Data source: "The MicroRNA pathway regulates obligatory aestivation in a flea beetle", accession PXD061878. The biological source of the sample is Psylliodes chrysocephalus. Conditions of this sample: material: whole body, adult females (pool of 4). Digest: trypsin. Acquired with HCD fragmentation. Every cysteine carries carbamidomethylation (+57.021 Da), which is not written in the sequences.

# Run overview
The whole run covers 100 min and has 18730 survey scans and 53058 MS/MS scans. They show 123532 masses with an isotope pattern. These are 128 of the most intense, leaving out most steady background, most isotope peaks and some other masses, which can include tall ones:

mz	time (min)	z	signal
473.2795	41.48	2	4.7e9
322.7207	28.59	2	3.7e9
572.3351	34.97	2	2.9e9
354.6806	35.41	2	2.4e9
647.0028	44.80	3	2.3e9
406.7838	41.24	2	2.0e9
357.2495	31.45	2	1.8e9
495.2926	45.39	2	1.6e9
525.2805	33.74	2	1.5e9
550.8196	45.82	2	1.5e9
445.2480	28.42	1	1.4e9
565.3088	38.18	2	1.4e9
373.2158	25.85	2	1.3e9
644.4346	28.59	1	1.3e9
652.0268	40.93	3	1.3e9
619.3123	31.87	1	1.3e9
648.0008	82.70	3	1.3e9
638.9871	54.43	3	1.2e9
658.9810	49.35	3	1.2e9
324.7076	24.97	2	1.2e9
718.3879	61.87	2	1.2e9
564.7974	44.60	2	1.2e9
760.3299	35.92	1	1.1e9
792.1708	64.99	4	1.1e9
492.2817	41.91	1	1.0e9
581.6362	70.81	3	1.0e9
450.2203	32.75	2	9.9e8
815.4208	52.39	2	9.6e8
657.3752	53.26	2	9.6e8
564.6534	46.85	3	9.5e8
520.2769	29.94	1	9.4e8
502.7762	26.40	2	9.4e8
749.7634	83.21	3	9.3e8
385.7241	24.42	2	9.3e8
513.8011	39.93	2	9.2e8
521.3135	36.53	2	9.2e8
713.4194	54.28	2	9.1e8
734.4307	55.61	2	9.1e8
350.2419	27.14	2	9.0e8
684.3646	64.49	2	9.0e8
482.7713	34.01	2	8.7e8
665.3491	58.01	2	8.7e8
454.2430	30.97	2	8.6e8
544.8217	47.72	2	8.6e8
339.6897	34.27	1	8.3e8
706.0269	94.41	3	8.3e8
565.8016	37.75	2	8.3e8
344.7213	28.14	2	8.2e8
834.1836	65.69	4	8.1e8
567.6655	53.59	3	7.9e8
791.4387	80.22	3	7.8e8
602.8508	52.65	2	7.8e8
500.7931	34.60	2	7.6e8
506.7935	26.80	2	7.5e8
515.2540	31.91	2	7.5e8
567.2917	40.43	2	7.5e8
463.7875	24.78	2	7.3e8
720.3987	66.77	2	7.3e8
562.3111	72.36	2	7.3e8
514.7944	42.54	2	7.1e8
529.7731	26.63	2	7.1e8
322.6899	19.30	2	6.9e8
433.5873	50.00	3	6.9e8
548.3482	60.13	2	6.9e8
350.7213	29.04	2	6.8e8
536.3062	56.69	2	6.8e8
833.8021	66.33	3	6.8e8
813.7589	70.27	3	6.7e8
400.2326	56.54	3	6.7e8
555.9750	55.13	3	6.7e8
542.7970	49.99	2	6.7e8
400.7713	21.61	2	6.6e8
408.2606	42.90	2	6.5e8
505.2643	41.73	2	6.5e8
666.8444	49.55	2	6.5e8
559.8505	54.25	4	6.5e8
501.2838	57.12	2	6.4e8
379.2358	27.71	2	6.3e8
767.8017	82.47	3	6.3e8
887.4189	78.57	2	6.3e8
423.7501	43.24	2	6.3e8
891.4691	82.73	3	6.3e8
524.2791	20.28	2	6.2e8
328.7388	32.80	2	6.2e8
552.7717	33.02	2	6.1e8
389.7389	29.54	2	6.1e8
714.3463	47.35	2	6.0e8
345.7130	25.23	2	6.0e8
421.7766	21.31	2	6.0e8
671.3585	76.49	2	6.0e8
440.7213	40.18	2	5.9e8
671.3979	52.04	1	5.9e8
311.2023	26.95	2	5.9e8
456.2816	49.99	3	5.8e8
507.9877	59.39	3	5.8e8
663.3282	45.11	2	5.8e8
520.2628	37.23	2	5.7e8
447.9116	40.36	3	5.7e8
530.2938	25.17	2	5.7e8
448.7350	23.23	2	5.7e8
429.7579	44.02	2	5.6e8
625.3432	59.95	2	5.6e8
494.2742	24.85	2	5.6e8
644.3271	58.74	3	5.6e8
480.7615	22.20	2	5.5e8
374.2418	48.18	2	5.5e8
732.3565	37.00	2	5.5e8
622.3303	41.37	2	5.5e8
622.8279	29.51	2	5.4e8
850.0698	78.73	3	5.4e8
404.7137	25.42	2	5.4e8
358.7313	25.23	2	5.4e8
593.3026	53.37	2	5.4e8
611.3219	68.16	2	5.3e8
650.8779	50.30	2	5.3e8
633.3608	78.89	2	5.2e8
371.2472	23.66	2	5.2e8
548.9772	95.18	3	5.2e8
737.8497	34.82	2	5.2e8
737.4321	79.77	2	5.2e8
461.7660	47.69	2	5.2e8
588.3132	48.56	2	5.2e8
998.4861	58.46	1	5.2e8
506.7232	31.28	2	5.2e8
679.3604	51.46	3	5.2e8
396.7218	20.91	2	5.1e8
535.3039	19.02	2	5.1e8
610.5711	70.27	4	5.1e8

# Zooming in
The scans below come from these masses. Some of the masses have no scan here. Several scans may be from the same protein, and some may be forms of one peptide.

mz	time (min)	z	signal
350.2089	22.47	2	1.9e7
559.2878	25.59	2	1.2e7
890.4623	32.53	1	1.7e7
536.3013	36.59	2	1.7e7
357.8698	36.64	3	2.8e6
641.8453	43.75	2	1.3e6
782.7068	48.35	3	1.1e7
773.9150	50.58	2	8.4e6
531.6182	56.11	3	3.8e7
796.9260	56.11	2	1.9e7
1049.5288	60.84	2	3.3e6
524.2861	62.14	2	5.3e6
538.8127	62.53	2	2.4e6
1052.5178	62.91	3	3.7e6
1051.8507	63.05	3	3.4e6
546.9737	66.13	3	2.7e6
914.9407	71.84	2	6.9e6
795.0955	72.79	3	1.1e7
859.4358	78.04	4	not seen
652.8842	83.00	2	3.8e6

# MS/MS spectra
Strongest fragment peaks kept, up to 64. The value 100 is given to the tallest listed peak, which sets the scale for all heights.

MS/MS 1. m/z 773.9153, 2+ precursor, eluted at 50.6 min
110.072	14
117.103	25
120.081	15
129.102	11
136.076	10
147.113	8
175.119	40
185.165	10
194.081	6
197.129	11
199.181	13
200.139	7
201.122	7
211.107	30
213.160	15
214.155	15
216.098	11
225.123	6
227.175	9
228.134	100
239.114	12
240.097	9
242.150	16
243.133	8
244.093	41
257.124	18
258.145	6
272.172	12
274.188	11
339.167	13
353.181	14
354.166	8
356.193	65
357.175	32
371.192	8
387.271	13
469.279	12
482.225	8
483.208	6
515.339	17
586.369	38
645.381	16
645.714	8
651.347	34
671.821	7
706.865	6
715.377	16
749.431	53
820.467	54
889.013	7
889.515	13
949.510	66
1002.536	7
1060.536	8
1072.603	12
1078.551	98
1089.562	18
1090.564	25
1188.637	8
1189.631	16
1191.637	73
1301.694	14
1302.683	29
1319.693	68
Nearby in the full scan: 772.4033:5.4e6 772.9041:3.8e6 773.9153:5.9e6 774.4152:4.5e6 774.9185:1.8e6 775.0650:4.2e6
Putative IDs: {"VQQLEEAYAQLVR": "99%"}
Peaks accounted for: 136.076 -> Y immonium, 175.119 -> y(1), 185.165 -> internal LV-CO, 200.139 -> a(2), 211.107 -> b(2)-NH3, 213.160 -> internal LV, 214.155 -> internal QL-CO, 225.123 -> internal LE-H2O, 228.134 -> b(2), 242.150 -> internal QL, 243.133 -> internal LE, 257.124 -> internal QQ, 274.188 -> y(2), 339.167 -> b(3)-NH3, 353.181 -> internal QLE-H2O, 356.193 -> b(3), 371.192 -> internal QLE, 387.271 -> y(3), 469.279 -> b(4), 586.369 -> y(5), 651.347 -> y(11)-H2O++, 715.377 -> y(12)-H2O++, 749.431 -> y(6), 820.467 -> y(7), 949.510 -> y(8), 1060.536 -> y(9)-H2O, 1078.551 -> y(9), 1191.637 -> y(10), 1301.694 -> y(11)-H2O, 1319.693 -> y(11)

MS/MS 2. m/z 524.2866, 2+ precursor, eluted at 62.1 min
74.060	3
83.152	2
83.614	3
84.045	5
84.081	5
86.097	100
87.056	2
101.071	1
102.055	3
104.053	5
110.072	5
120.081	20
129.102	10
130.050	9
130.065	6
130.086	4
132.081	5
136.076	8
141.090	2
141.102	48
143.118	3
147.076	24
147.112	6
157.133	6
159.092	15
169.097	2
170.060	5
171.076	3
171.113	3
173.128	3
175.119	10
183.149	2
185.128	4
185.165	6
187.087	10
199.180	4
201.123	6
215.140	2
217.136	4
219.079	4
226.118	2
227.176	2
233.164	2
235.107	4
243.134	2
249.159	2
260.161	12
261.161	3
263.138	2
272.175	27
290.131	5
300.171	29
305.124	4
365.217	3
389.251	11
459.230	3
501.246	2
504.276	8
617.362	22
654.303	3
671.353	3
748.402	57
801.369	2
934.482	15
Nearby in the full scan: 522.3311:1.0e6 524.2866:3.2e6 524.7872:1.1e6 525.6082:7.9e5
Putative IDs: {"IWMLDTLR": "99%"}
Peaks accounted for: 74.060 -> T immonium, 86.097 -> L/I immonium, 104.053 -> M immonium, 159.092 -> W immonium, 175.119 -> y(1), 215.140 -> internal TL, 272.175 -> a(2), 300.171 -> b(2), 389.251 -> y(3), 459.230 -> y(7)-NH3++, 504.276 -> y(4), 617.362 -> y(5), 748.402 -> y(6), 934.482 -> y(7)

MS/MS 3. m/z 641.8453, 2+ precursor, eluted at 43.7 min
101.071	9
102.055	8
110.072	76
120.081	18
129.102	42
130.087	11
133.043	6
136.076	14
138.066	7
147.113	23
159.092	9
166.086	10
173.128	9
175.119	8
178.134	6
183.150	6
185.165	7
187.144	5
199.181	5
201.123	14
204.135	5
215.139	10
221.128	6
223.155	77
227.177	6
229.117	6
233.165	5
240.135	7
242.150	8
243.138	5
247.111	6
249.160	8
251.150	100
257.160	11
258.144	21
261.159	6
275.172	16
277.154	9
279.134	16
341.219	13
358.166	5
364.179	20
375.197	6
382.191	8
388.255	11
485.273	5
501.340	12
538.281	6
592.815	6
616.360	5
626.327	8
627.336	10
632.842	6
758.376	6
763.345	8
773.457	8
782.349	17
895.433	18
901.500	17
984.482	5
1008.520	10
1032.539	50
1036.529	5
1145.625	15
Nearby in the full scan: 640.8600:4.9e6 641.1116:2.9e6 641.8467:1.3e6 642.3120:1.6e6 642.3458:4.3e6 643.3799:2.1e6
Putative IDs: {"HLMGVEDLLQK": "99%"}
Peaks accounted for: 101.071 -> Q immonium, 102.055 -> E immonium, 110.072 -> H immonium, 129.102 -> y(1)-H2O, 130.087 -> y(1)-NH3, 147.113 -> y(1), 199.181 -> internal LL-CO, 201.123 -> internal VE-CO, 223.155 -> a(2), 227.177 -> internal LL, 229.117 -> internal VE, 242.150 -> internal LQ, 251.150 -> b(2), 257.160 -> y(2)-H2O, 258.144 -> y(2)-NH3, 275.172 -> y(2), 364.179 -> b(3)-H2O, 382.191 -> b(3), 388.255 -> y(3), 501.340 -> y(4), 538.281 -> b(5), 632.842 -> prec-H2O++, 782.349 -> b(7), 895.433 -> b(8), 901.500 -> y(8), 1008.520 -> b(9), 1032.539 -> y(9), 1145.625 -> y(10)

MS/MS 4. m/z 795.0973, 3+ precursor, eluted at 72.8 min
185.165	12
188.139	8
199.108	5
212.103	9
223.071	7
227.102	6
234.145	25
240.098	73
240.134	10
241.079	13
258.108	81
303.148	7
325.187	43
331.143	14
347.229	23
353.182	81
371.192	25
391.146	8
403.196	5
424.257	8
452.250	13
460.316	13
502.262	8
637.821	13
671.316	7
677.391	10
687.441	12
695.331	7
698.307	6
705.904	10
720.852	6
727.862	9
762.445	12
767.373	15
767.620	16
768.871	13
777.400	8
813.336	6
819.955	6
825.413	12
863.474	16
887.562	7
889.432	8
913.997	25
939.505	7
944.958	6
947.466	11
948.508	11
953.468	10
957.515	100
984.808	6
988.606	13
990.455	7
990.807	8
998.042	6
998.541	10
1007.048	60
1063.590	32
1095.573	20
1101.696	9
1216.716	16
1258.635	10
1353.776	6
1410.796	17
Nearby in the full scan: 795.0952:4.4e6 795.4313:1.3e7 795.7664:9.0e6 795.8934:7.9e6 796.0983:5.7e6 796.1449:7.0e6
Putative IDs: {"EQIVSTSDIGHDLTTVNLLLSK": "99%"}
Peaks accounted for: 234.145 -> y(2), 240.098 -> b(2)-H2O, 241.079 -> b(2)-NH3, 258.108 -> b(2), 347.229 -> y(3), 353.182 -> b(3)-H2O, 371.192 -> b(3), 391.146 -> internal STSD, 452.250 -> b(4)-H2O, 460.316 -> y(4), 677.391 -> y(12)++, 687.441 -> y(6), 705.904 -> y(13)++, 762.445 -> y(14)++, 819.955 -> y(15)++, 863.474 -> y(16)++, 887.562 -> y(8), 913.997 -> y(17)++, 948.508 -> y(18)-H2O++, 957.515 -> y(18)++, 988.606 -> y(9), 998.042 -> y(19)-H2O++, 998.541 -> y(19)-NH3++, 1007.048 -> y(19)++, 1063.590 -> y(20)++, 1101.696 -> y(10), 1216.716 -> y(11), 1353.776 -> y(12), 1410.796 -> y(13)

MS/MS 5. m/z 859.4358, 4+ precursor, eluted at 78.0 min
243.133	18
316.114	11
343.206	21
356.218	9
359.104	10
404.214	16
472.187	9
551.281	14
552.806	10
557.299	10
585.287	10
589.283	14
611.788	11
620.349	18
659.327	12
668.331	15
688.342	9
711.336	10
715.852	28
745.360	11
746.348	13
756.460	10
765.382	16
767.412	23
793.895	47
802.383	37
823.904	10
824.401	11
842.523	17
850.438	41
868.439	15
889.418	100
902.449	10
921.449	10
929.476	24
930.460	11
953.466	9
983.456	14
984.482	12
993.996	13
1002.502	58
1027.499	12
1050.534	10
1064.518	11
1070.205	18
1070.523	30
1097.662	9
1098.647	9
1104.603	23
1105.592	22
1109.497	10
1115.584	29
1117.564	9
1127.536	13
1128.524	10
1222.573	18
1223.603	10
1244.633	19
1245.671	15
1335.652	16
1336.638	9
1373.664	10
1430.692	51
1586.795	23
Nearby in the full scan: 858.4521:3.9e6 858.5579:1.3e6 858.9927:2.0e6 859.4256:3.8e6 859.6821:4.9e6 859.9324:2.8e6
Putative IDs: {"ILENELAAHESQLESALGVGEELISGGHFGAEK": "99%"}
Peaks accounted for: 243.133 -> internal LE, 316.114 -> internal GEE, 356.218 -> b(3), 404.214 -> y(4), 551.281 -> y(5), 659.327 -> b(12)-H2O++, 668.331 -> b(12)++, 688.342 -> y(6), 715.852 -> y(14)++, 745.360 -> y(7), 765.382 -> y(15)++, 793.895 -> y(16)++, 802.383 -> y(8), 823.904 -> b(15)-H2O++, 824.401 -> b(15)-NH3++, 850.438 -> y(17)++, 868.439 -> b(16)++, 889.418 -> y(9), 929.476 -> y(19)++, 984.482 -> y(10)-H2O, 993.996 -> y(20)++, 1002.502 -> y(10), 1050.534 -> y(21)++, 1115.584 -> y(11), 1244.633 -> y(12), 1335.652 -> b(12), 1373.664 -> y(13), 1430.692 -> y(14), 1586.795 -> y(16)

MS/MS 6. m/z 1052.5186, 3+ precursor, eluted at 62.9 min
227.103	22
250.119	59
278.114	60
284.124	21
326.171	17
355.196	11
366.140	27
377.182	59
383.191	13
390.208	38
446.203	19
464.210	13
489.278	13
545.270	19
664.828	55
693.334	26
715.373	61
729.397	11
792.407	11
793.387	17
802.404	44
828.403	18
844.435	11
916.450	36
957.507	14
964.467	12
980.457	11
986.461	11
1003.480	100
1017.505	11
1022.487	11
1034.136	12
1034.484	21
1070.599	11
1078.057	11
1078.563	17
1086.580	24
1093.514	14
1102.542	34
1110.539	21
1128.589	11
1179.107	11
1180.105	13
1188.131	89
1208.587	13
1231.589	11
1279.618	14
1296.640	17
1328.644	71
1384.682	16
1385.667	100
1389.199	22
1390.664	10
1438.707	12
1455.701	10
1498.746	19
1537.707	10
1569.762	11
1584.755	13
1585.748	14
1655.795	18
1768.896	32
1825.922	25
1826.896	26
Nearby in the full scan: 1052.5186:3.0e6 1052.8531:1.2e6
Putative IDs: {"NYVSVIDSLHQQAEALGPEVSNSPEVSQR with an M+2 precursor": "99%"}
Peaks accounted for: 227.103 -> internal PE, 250.119 -> a(2), 278.114 -> b(2), 284.124 -> internal GPE, 326.171 -> internal PEV, 377.182 -> b(3), 383.191 -> internal GPEV, 390.208 -> y(3), 446.203 -> b(4)-H2O, 464.210 -> b(4), 489.278 -> y(4), 545.270 -> b(5)-H2O, 664.828 -> y(12)++, 693.334 -> y(13)++, 715.373 -> y(6), 802.404 -> y(7), 828.403 -> b(15)++, 916.450 -> y(8), 986.461 -> y(9)-NH3, 1003.480 -> y(9), 1017.505 -> b(19)-H2O++, 1102.542 -> y(10), 1110.539 -> b(10)-H2O, 1231.589 -> y(11), 1328.644 -> y(12), 1384.682 -> b(12), 1385.667 -> y(13), 1389.199 -> y(26)++, 1438.707 -> y(27)++, 1455.701 -> b(13), 1498.746 -> y(14), 1569.762 -> y(15), 1584.755 -> b(14), 1585.748 -> b(14) iso1, 1655.795 -> b(15), 1768.896 -> b(16), 1825.922 -> b(17)

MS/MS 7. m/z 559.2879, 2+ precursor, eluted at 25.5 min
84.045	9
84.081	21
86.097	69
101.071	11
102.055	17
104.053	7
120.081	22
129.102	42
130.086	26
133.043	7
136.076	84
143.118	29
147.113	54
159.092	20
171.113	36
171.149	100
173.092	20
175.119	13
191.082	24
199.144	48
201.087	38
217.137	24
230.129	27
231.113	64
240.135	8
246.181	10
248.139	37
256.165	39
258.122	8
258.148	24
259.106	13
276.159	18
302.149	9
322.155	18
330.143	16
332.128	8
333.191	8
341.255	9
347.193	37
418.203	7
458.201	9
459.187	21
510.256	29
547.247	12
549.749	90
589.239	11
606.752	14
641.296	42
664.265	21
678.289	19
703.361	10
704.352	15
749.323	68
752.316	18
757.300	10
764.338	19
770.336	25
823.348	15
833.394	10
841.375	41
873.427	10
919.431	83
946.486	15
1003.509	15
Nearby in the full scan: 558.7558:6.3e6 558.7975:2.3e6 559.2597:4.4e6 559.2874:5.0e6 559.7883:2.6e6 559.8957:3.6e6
Putative IDs: {"VVGIAMENER": "99%"}
Peaks accounted for: 84.045 -> E-H2O immonium, 86.097 -> L/I immonium, 102.055 -> E immonium, 104.053 -> M immonium, 171.149 -> a(2), 175.119 -> y(1), 199.144 -> b(2), 256.165 -> b(3), 332.128 -> internal AME, 418.203 -> y(3), 547.247 -> y(4), 678.289 -> y(5), 749.323 -> y(6), 919.431 -> y(8)

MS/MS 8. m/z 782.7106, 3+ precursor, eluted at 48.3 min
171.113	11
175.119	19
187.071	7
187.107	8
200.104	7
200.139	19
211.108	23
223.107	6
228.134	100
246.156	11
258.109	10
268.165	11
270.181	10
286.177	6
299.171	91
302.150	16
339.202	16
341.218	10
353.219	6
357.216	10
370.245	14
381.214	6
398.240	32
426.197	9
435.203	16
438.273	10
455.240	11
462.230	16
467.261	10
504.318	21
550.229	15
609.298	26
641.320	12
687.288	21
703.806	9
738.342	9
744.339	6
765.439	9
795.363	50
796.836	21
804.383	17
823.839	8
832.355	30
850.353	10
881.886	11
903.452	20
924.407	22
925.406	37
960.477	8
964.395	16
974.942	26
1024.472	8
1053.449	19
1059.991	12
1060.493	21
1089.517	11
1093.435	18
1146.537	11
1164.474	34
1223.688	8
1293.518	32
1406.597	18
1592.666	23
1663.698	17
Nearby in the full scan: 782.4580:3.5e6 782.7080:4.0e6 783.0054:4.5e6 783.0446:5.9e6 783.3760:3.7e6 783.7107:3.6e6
Putative IDs: {"VQAVVSVAGELEAENYHDMER": "90%"}
Peaks accounted for: 171.113 -> internal AV, 175.119 -> y(1), 187.071 -> internal GE, 187.107 -> internal VS, 200.104 -> internal QA, 200.139 -> a(2), 211.108 -> b(2)-NH3, 228.134 -> b(2), 258.109 -> internal AGE, 268.165 -> internal VVS-H2O, 270.181 -> internal AVV, 286.177 -> internal VVS, 299.171 -> b(3), 357.216 -> internal AVVS, 370.245 -> a(4), 381.214 -> b(4)-NH3, 398.240 -> b(4), 435.203 -> y(3), 550.229 -> y(4), 687.288 -> y(5), 703.806 -> y(11)++, 796.836 -> y(13)++, 823.839 -> y(14)-NH3++, 832.355 -> y(14)++, 850.353 -> y(6), 881.886 -> y(15)++, 925.406 -> y(16)++, 964.395 -> y(7), 974.942 -> y(17)++, 1024.472 -> y(18)++, 1059.991 -> y(19)++, 1060.493 -> y(19)++ iso1, 1093.435 -> y(8), 1164.474 -> y(9), 1293.518 -> y(10), 1406.597 -> y(11), 1592.666 -> y(13), 1663.698 -> y(14)

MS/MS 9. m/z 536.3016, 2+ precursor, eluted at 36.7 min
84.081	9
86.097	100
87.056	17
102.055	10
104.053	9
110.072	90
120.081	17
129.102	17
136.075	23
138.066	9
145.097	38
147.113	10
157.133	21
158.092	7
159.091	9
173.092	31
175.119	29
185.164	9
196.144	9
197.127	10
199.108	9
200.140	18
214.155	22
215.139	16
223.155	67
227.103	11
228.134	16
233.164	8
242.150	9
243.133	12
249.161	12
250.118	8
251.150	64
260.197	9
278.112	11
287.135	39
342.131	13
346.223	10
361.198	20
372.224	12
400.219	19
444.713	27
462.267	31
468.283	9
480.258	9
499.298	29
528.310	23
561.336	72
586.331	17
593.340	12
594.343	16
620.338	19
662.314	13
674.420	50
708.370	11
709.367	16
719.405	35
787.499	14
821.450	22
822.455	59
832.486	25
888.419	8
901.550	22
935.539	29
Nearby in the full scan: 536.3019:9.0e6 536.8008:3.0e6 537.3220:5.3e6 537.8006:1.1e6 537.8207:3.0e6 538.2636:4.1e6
Putative IDs: {"HLLDLAAYR": "99%"}
Peaks accounted for: 86.097 -> L/I immonium, 110.072 -> H immonium, 136.075 -> Y immonium, 158.092 -> y(1)-NH3, 175.119 -> y(1), 223.155 -> a(2), 251.150 -> b(2), 346.223 -> b(3)-H2O, 480.258 -> y(4), 593.340 -> y(5), 708.370 -> y(6), 821.450 -> y(7)

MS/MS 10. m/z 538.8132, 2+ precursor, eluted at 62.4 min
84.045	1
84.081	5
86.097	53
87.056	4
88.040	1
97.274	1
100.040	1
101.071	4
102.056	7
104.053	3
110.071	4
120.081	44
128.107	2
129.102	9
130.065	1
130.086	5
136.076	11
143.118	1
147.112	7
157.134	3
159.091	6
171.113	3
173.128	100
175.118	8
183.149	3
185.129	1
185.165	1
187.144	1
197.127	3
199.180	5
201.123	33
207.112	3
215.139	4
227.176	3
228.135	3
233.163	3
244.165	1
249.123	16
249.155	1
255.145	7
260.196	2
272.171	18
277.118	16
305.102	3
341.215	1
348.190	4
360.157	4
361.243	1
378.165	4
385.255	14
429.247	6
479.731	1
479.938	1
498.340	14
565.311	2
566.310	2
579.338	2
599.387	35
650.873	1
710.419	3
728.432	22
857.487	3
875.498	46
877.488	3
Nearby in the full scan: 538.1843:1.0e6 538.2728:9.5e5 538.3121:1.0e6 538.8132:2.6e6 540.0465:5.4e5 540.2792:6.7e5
Putative IDs: {"SIFETLLPR with an M+1 precursor": "99%"}
Peaks accounted for: 84.045 -> E-H2O immonium, 86.097 -> L/I immonium, 102.056 -> E immonium, 120.081 -> F immonium, 173.128 -> a(2), 175.118 -> y(1), 187.144 -> internal TL-CO, 197.127 -> internal TL-H2O, 199.180 -> internal LL-CO, 201.123 -> b(2), 215.139 -> internal TL, 227.176 -> internal LL, 249.123 -> internal FE-CO, 255.145 -> y(2)-NH3, 272.171 -> y(2), 277.118 -> internal FE, 348.190 -> b(3), 360.157 -> internal FET-H2O, 378.165 -> internal FET, 385.255 -> y(3), 429.247 -> y(7)-H2O++, 498.340 -> y(4), 599.387 -> y(5), 710.419 -> y(6)-H2O, 728.432 -> y(6), 857.487 -> y(7)-H2O, 875.498 -> y(7)

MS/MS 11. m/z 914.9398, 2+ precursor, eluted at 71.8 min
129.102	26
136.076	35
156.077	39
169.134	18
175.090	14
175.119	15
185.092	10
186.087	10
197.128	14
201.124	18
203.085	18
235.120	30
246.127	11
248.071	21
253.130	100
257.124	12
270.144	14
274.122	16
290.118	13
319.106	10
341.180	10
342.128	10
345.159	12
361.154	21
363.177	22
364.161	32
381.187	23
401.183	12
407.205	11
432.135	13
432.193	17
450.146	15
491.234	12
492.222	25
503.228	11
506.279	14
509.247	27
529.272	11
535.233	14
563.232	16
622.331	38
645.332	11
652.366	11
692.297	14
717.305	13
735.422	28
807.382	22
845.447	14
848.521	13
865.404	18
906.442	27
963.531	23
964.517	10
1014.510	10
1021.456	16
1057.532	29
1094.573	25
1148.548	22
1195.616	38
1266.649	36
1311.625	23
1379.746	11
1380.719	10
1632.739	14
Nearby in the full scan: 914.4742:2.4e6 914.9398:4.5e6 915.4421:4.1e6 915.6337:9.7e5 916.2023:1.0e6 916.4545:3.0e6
Putative IDs: {"VPSSFYNQVWDVMTR": "99%"}
Peaks accounted for: 136.076 -> Y immonium, 169.134 -> a(2), 175.119 -> y(1), 197.128 -> b(2), 401.183 -> internal VWD, 407.205 -> y(3), 506.279 -> y(4), 509.247 -> y(8)-NH3++, 807.382 -> y(6), 865.404 -> y(14)++, 906.442 -> y(7), 1148.548 -> y(9), 1311.625 -> y(10), 1632.739 -> y(13)

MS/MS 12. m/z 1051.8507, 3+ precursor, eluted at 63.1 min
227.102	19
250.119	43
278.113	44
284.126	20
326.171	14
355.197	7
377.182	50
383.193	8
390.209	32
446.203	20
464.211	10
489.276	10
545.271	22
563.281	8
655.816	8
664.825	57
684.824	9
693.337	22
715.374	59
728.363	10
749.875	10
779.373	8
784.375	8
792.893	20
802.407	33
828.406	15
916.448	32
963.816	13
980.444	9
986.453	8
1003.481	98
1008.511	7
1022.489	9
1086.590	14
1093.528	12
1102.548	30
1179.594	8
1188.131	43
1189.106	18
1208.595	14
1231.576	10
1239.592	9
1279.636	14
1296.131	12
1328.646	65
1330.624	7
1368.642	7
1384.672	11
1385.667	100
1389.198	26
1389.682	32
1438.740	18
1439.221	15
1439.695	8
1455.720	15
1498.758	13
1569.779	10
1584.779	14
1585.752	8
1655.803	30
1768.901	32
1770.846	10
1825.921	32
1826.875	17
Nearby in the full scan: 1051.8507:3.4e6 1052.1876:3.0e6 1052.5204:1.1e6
Putative IDs: {"NYVSVIDSLHQQAEALGPEVSNSPEVSQR": "99%"}
Peaks accounted for: 227.102 -> internal PE, 250.119 -> a(2), 278.113 -> b(2), 284.126 -> internal GPE, 326.171 -> internal PEV, 377.182 -> b(3), 383.193 -> internal GPEV, 390.209 -> y(3), 446.203 -> b(4)-H2O, 464.211 -> b(4), 489.276 -> y(4), 545.271 -> b(5)-H2O, 563.281 -> b(5), 655.816 -> y(12)-H2O++, 664.825 -> y(12)++, 684.824 -> y(13)-NH3++, 693.337 -> y(13)++, 715.374 -> y(6), 728.363 -> b(13)++, 749.875 -> y(14)++, 784.375 -> b(14)-NH3++, 792.893 -> b(14)++, 802.407 -> y(7), 828.406 -> b(15)++, 916.448 -> y(8), 986.453 -> y(9)-NH3, 1003.481 -> y(9), 1102.548 -> y(10), 1231.576 -> y(11), 1239.592 -> y(23)++, 1296.131 -> y(24)++, 1328.646 -> y(12), 1368.642 -> y(13)-NH3, 1384.672 -> b(12), 1385.667 -> y(13), 1389.198 -> y(26)++, 1438.740 -> y(27)++, 1455.720 -> b(13), 1498.758 -> y(14), 1569.779 -> y(15), 1584.779 -> b(14), 1655.803 -> b(15), 1768.901 -> b(16), 1825.921 -> b(17)

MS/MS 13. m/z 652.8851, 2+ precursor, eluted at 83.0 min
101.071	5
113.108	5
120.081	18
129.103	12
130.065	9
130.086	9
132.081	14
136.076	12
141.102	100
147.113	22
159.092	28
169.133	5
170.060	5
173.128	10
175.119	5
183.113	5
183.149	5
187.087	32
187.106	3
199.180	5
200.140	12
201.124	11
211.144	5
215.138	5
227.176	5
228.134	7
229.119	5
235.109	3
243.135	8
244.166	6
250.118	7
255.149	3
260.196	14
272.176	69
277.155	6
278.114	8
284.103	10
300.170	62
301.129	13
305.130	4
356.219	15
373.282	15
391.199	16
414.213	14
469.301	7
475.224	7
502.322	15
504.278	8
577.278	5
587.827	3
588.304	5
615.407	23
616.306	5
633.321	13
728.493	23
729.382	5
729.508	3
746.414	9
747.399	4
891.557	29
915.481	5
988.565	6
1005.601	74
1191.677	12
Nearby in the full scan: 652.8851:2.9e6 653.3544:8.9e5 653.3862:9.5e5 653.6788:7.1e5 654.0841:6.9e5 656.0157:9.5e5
Putative IDs: {"LWNYLLELLK": "99%"}
Peaks accounted for: 129.103 -> y(1)-H2O, 130.086 -> y(1)-NH3, 136.076 -> Y immonium, 147.113 -> y(1), 159.092 -> W immonium, 199.180 -> internal LL-CO, 215.138 -> internal LE-CO, 227.176 -> internal LL, 243.135 -> internal LE, 250.118 -> internal NY-CO, 260.196 -> y(2), 272.176 -> a(2), 277.155 -> internal YL, 278.114 -> internal NY, 300.170 -> b(2), 301.129 -> internal WN, 356.219 -> internal LLE, 373.282 -> y(3), 391.199 -> internal NYL, 414.213 -> b(3), 469.301 -> internal LLEL, 502.322 -> y(4), 504.278 -> internal NYLL, 577.278 -> b(4), 587.827 -> y(9)-NH3++, 615.407 -> y(5), 728.493 -> y(6), 891.557 -> y(7), 988.565 -> y(8)-NH3, 1005.601 -> y(8), 1191.677 -> y(9)

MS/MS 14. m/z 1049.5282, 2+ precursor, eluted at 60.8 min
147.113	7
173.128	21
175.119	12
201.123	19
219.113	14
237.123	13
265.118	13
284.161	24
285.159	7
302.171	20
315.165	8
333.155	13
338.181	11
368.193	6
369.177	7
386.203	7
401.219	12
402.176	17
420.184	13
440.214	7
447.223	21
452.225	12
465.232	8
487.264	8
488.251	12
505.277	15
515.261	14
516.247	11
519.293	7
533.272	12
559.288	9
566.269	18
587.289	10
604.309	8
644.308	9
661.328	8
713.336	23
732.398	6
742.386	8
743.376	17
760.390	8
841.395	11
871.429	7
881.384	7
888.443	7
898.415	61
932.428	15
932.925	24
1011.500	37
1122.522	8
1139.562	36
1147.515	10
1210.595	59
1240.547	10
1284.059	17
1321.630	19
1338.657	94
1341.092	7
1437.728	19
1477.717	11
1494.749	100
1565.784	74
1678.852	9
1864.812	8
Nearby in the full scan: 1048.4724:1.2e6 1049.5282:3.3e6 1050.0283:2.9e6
Putative IDs: {"FANSLAGVQAQLGQFNNYR": "99%"}
Peaks accounted for: 173.128 -> internal SL-CO, 175.119 -> y(1), 201.123 -> internal SL, 219.113 -> b(2), 315.165 -> internal NSL, 333.155 -> b(3), 338.181 -> y(2), 386.203 -> internal ANSL, 402.176 -> b(4)-H2O, 420.184 -> b(4), 452.225 -> y(3), 505.277 -> a(5), 515.261 -> b(5)-H2O, 516.247 -> b(5)-NH3, 533.272 -> b(5), 566.269 -> y(4), 587.289 -> b(6)-NH3, 604.309 -> b(6), 644.308 -> b(7)-NH3, 661.328 -> b(7), 713.336 -> y(5), 742.386 -> b(8)-H2O, 743.376 -> b(8)-NH3, 841.395 -> y(6), 871.429 -> b(9)-NH3, 881.384 -> y(7)-NH3, 898.415 -> y(7), 1011.500 -> y(8), 1122.522 -> y(9)-NH3, 1139.562 -> y(9), 1210.595 -> y(10), 1321.630 -> y(11)-NH3, 1338.657 -> y(11), 1437.728 -> y(12), 1477.717 -> y(13)-NH3, 1494.749 -> y(13), 1565.784 -> y(14), 1678.852 -> y(15)

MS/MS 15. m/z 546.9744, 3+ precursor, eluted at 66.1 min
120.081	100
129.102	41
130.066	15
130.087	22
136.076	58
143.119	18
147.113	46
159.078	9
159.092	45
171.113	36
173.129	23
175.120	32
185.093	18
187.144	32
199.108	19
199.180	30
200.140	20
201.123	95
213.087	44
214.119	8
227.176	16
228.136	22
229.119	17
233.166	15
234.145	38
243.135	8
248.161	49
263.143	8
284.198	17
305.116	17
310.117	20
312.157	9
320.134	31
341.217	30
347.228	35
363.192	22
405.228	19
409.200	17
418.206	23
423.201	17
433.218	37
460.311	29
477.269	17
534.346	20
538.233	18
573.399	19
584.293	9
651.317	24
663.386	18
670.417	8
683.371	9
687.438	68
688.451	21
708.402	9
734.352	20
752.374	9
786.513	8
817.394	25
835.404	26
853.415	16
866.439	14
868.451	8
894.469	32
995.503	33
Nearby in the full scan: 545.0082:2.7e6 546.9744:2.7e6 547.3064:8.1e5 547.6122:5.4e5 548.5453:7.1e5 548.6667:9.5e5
Relative to scan 4, this peptide measures about 744.37 Da lighter. Recurring here: scan 4's y(2), y(3), y(4) and y(6).
Putative IDs: {"DIGHDLTTVNLLLSK": "99%"}
Peaks accounted for: 129.102 -> y(1)-H2O, 130.087 -> y(1)-NH3, 147.113 -> y(1), 201.123 -> a(2), 229.119 -> b(2), 234.145 -> y(2), 310.117 -> internal GHD, 341.217 -> internal NLL, 347.228 -> y(3), 418.206 -> b(8)-H2O++, 423.201 -> b(4), 460.311 -> y(4), 538.233 -> b(5), 573.399 -> y(5), 651.317 -> b(6), 670.417 -> y(6)-NH3, 687.438 -> y(6), 734.352 -> b(7)-H2O, 786.513 -> y(7), 835.404 -> b(8)-H2O, 853.415 -> b(8)

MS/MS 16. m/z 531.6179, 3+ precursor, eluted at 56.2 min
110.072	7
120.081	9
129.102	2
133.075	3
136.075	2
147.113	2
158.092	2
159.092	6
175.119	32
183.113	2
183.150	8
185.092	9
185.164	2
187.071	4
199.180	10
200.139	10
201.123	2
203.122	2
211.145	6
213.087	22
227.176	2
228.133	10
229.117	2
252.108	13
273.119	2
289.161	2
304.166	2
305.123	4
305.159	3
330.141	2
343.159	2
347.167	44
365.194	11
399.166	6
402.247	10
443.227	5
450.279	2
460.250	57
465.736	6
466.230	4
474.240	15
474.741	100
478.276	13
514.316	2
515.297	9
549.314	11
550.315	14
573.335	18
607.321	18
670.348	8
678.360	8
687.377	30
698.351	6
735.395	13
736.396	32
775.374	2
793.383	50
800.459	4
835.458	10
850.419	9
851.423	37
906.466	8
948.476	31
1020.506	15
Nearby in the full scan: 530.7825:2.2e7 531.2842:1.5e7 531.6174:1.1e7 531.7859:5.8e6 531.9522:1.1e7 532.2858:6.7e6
Putative IDs: {"HNLLEADINILGDR": "99%"}
Peaks accounted for: 110.072 -> H immonium, 158.092 -> y(1)-NH3, 175.119 -> y(1), 187.071 -> internal AD, 199.180 -> internal LL-CO, 200.139 -> internal NL-CO, 201.123 -> internal DI-CO, 227.176 -> internal LL, 228.133 -> internal NL, 229.117 -> internal DI, 252.108 -> b(2), 273.119 -> y(2)-NH3, 304.166 -> b(5)++, 330.141 -> y(3)-NH3, 343.159 -> internal DIN, 347.167 -> y(3), 365.194 -> b(3), 443.227 -> y(4)-NH3, 450.279 -> a(4), 460.250 -> y(4), 478.276 -> b(4), 573.335 -> y(5), 607.321 -> b(5), 670.348 -> y(6)-NH3, 678.360 -> b(6), 687.377 -> y(6), 775.374 -> b(7)-H2O, 793.383 -> b(7), 800.459 -> y(7), 906.466 -> b(8), 1020.506 -> b(9)
Likely co-fragmented peptide: IPDWFLNR (2+, m/z 530.78): 211.145 -> b(2), 289.161 -> y(2), 402.247 -> y(3), 549.314 -> y(4), 735.395 -> y(5), 850.419 -> y(6)

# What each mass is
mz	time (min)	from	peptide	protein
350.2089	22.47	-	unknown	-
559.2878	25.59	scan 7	VVGIAMENER	Spectrin beta chain (A0A9P0CIG6)
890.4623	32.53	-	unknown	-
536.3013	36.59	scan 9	HLLDLAAYR	Spectrin beta chain (A0A9P0CIG6)
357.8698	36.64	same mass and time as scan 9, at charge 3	HLLDLAAYR	Spectrin beta chain (A0A9P0CIG6)
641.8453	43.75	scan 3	HLMGVEDLLQK	Spectrin beta chain (A0A9P0CIG6)
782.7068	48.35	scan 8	VQAVVSVAGELEAENYHDMER	Spectrin beta chain (A0A9P0CIG6)
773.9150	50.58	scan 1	VQQLEEAYAQLVR	Spectrin beta chain (A0A9P0CIG6)
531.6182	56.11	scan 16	HNLLEADINILGDR	Spectrin beta chain (A0A9P0CIG6)
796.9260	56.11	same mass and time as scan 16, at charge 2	HNLLEADINILGDR	Spectrin beta chain (A0A9P0CIG6)
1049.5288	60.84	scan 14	FANSLAGVQAQLGQFNNYR	Spectrin beta chain (A0A9P0CIG6)
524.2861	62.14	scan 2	IWMLDTLR	Spectrin beta chain (A0A9P0CIG6)
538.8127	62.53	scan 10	SIFETLLPR with an M+1 precursor	Phosphorylase b kinase regulatory subunit (A0A9P0D2N4)
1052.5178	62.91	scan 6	NYVSVIDSLHQQAEALGPEVSNSPEVSQR with an M+2 precursor	Spectrin beta chain (A0A9P0CIG6)
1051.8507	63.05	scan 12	NYVSVIDSLHQQAEALGPEVSNSPEVSQR	Spectrin beta chain (A0A9P0CIG6)
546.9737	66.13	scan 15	DIGHDLTTVNLLLSK	Spectrin beta chain (A0A9P0CIG6)
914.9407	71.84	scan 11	VPSSFYNQVWDVMTR	Phosphorylase b kinase regulatory subunit (A0A9P0D2N4)
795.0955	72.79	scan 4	EQIVSTSDIGHDLTTVNLLLSK	Spectrin beta chain (A0A9P0CIG6)
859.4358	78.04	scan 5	ILENELAAHESQLESALGVGEELISGGHFGAEK	Spectrin beta chain (A0A9P0CIG6)
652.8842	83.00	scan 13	LWNYLLELLK	Spectrin beta chain (A0A9P0CIG6)

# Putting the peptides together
- Scans 1, 2, 3, 4, 5, 6, 7, 8, 9, 12, 13, 14, 15 and 16: 13 peptides of Spectrin beta chain (PSYICH_LOCUS1264, A0A9P0CIG6). These scans cover residues 287-296, 324-342, 472-492, 503-512, 553-577, 609-621, 654-675, 678-710, 724-732, 754-761 and 791-819 of its 2371 residues.
- Scans 10 and 11: 2 peptides of Phosphorylase b kinase regulatory subunit (PSYICH_LOCUS8431, A0A9P0D2N4). These scans cover residues 263-271 and 923-937 of its 1075 residues.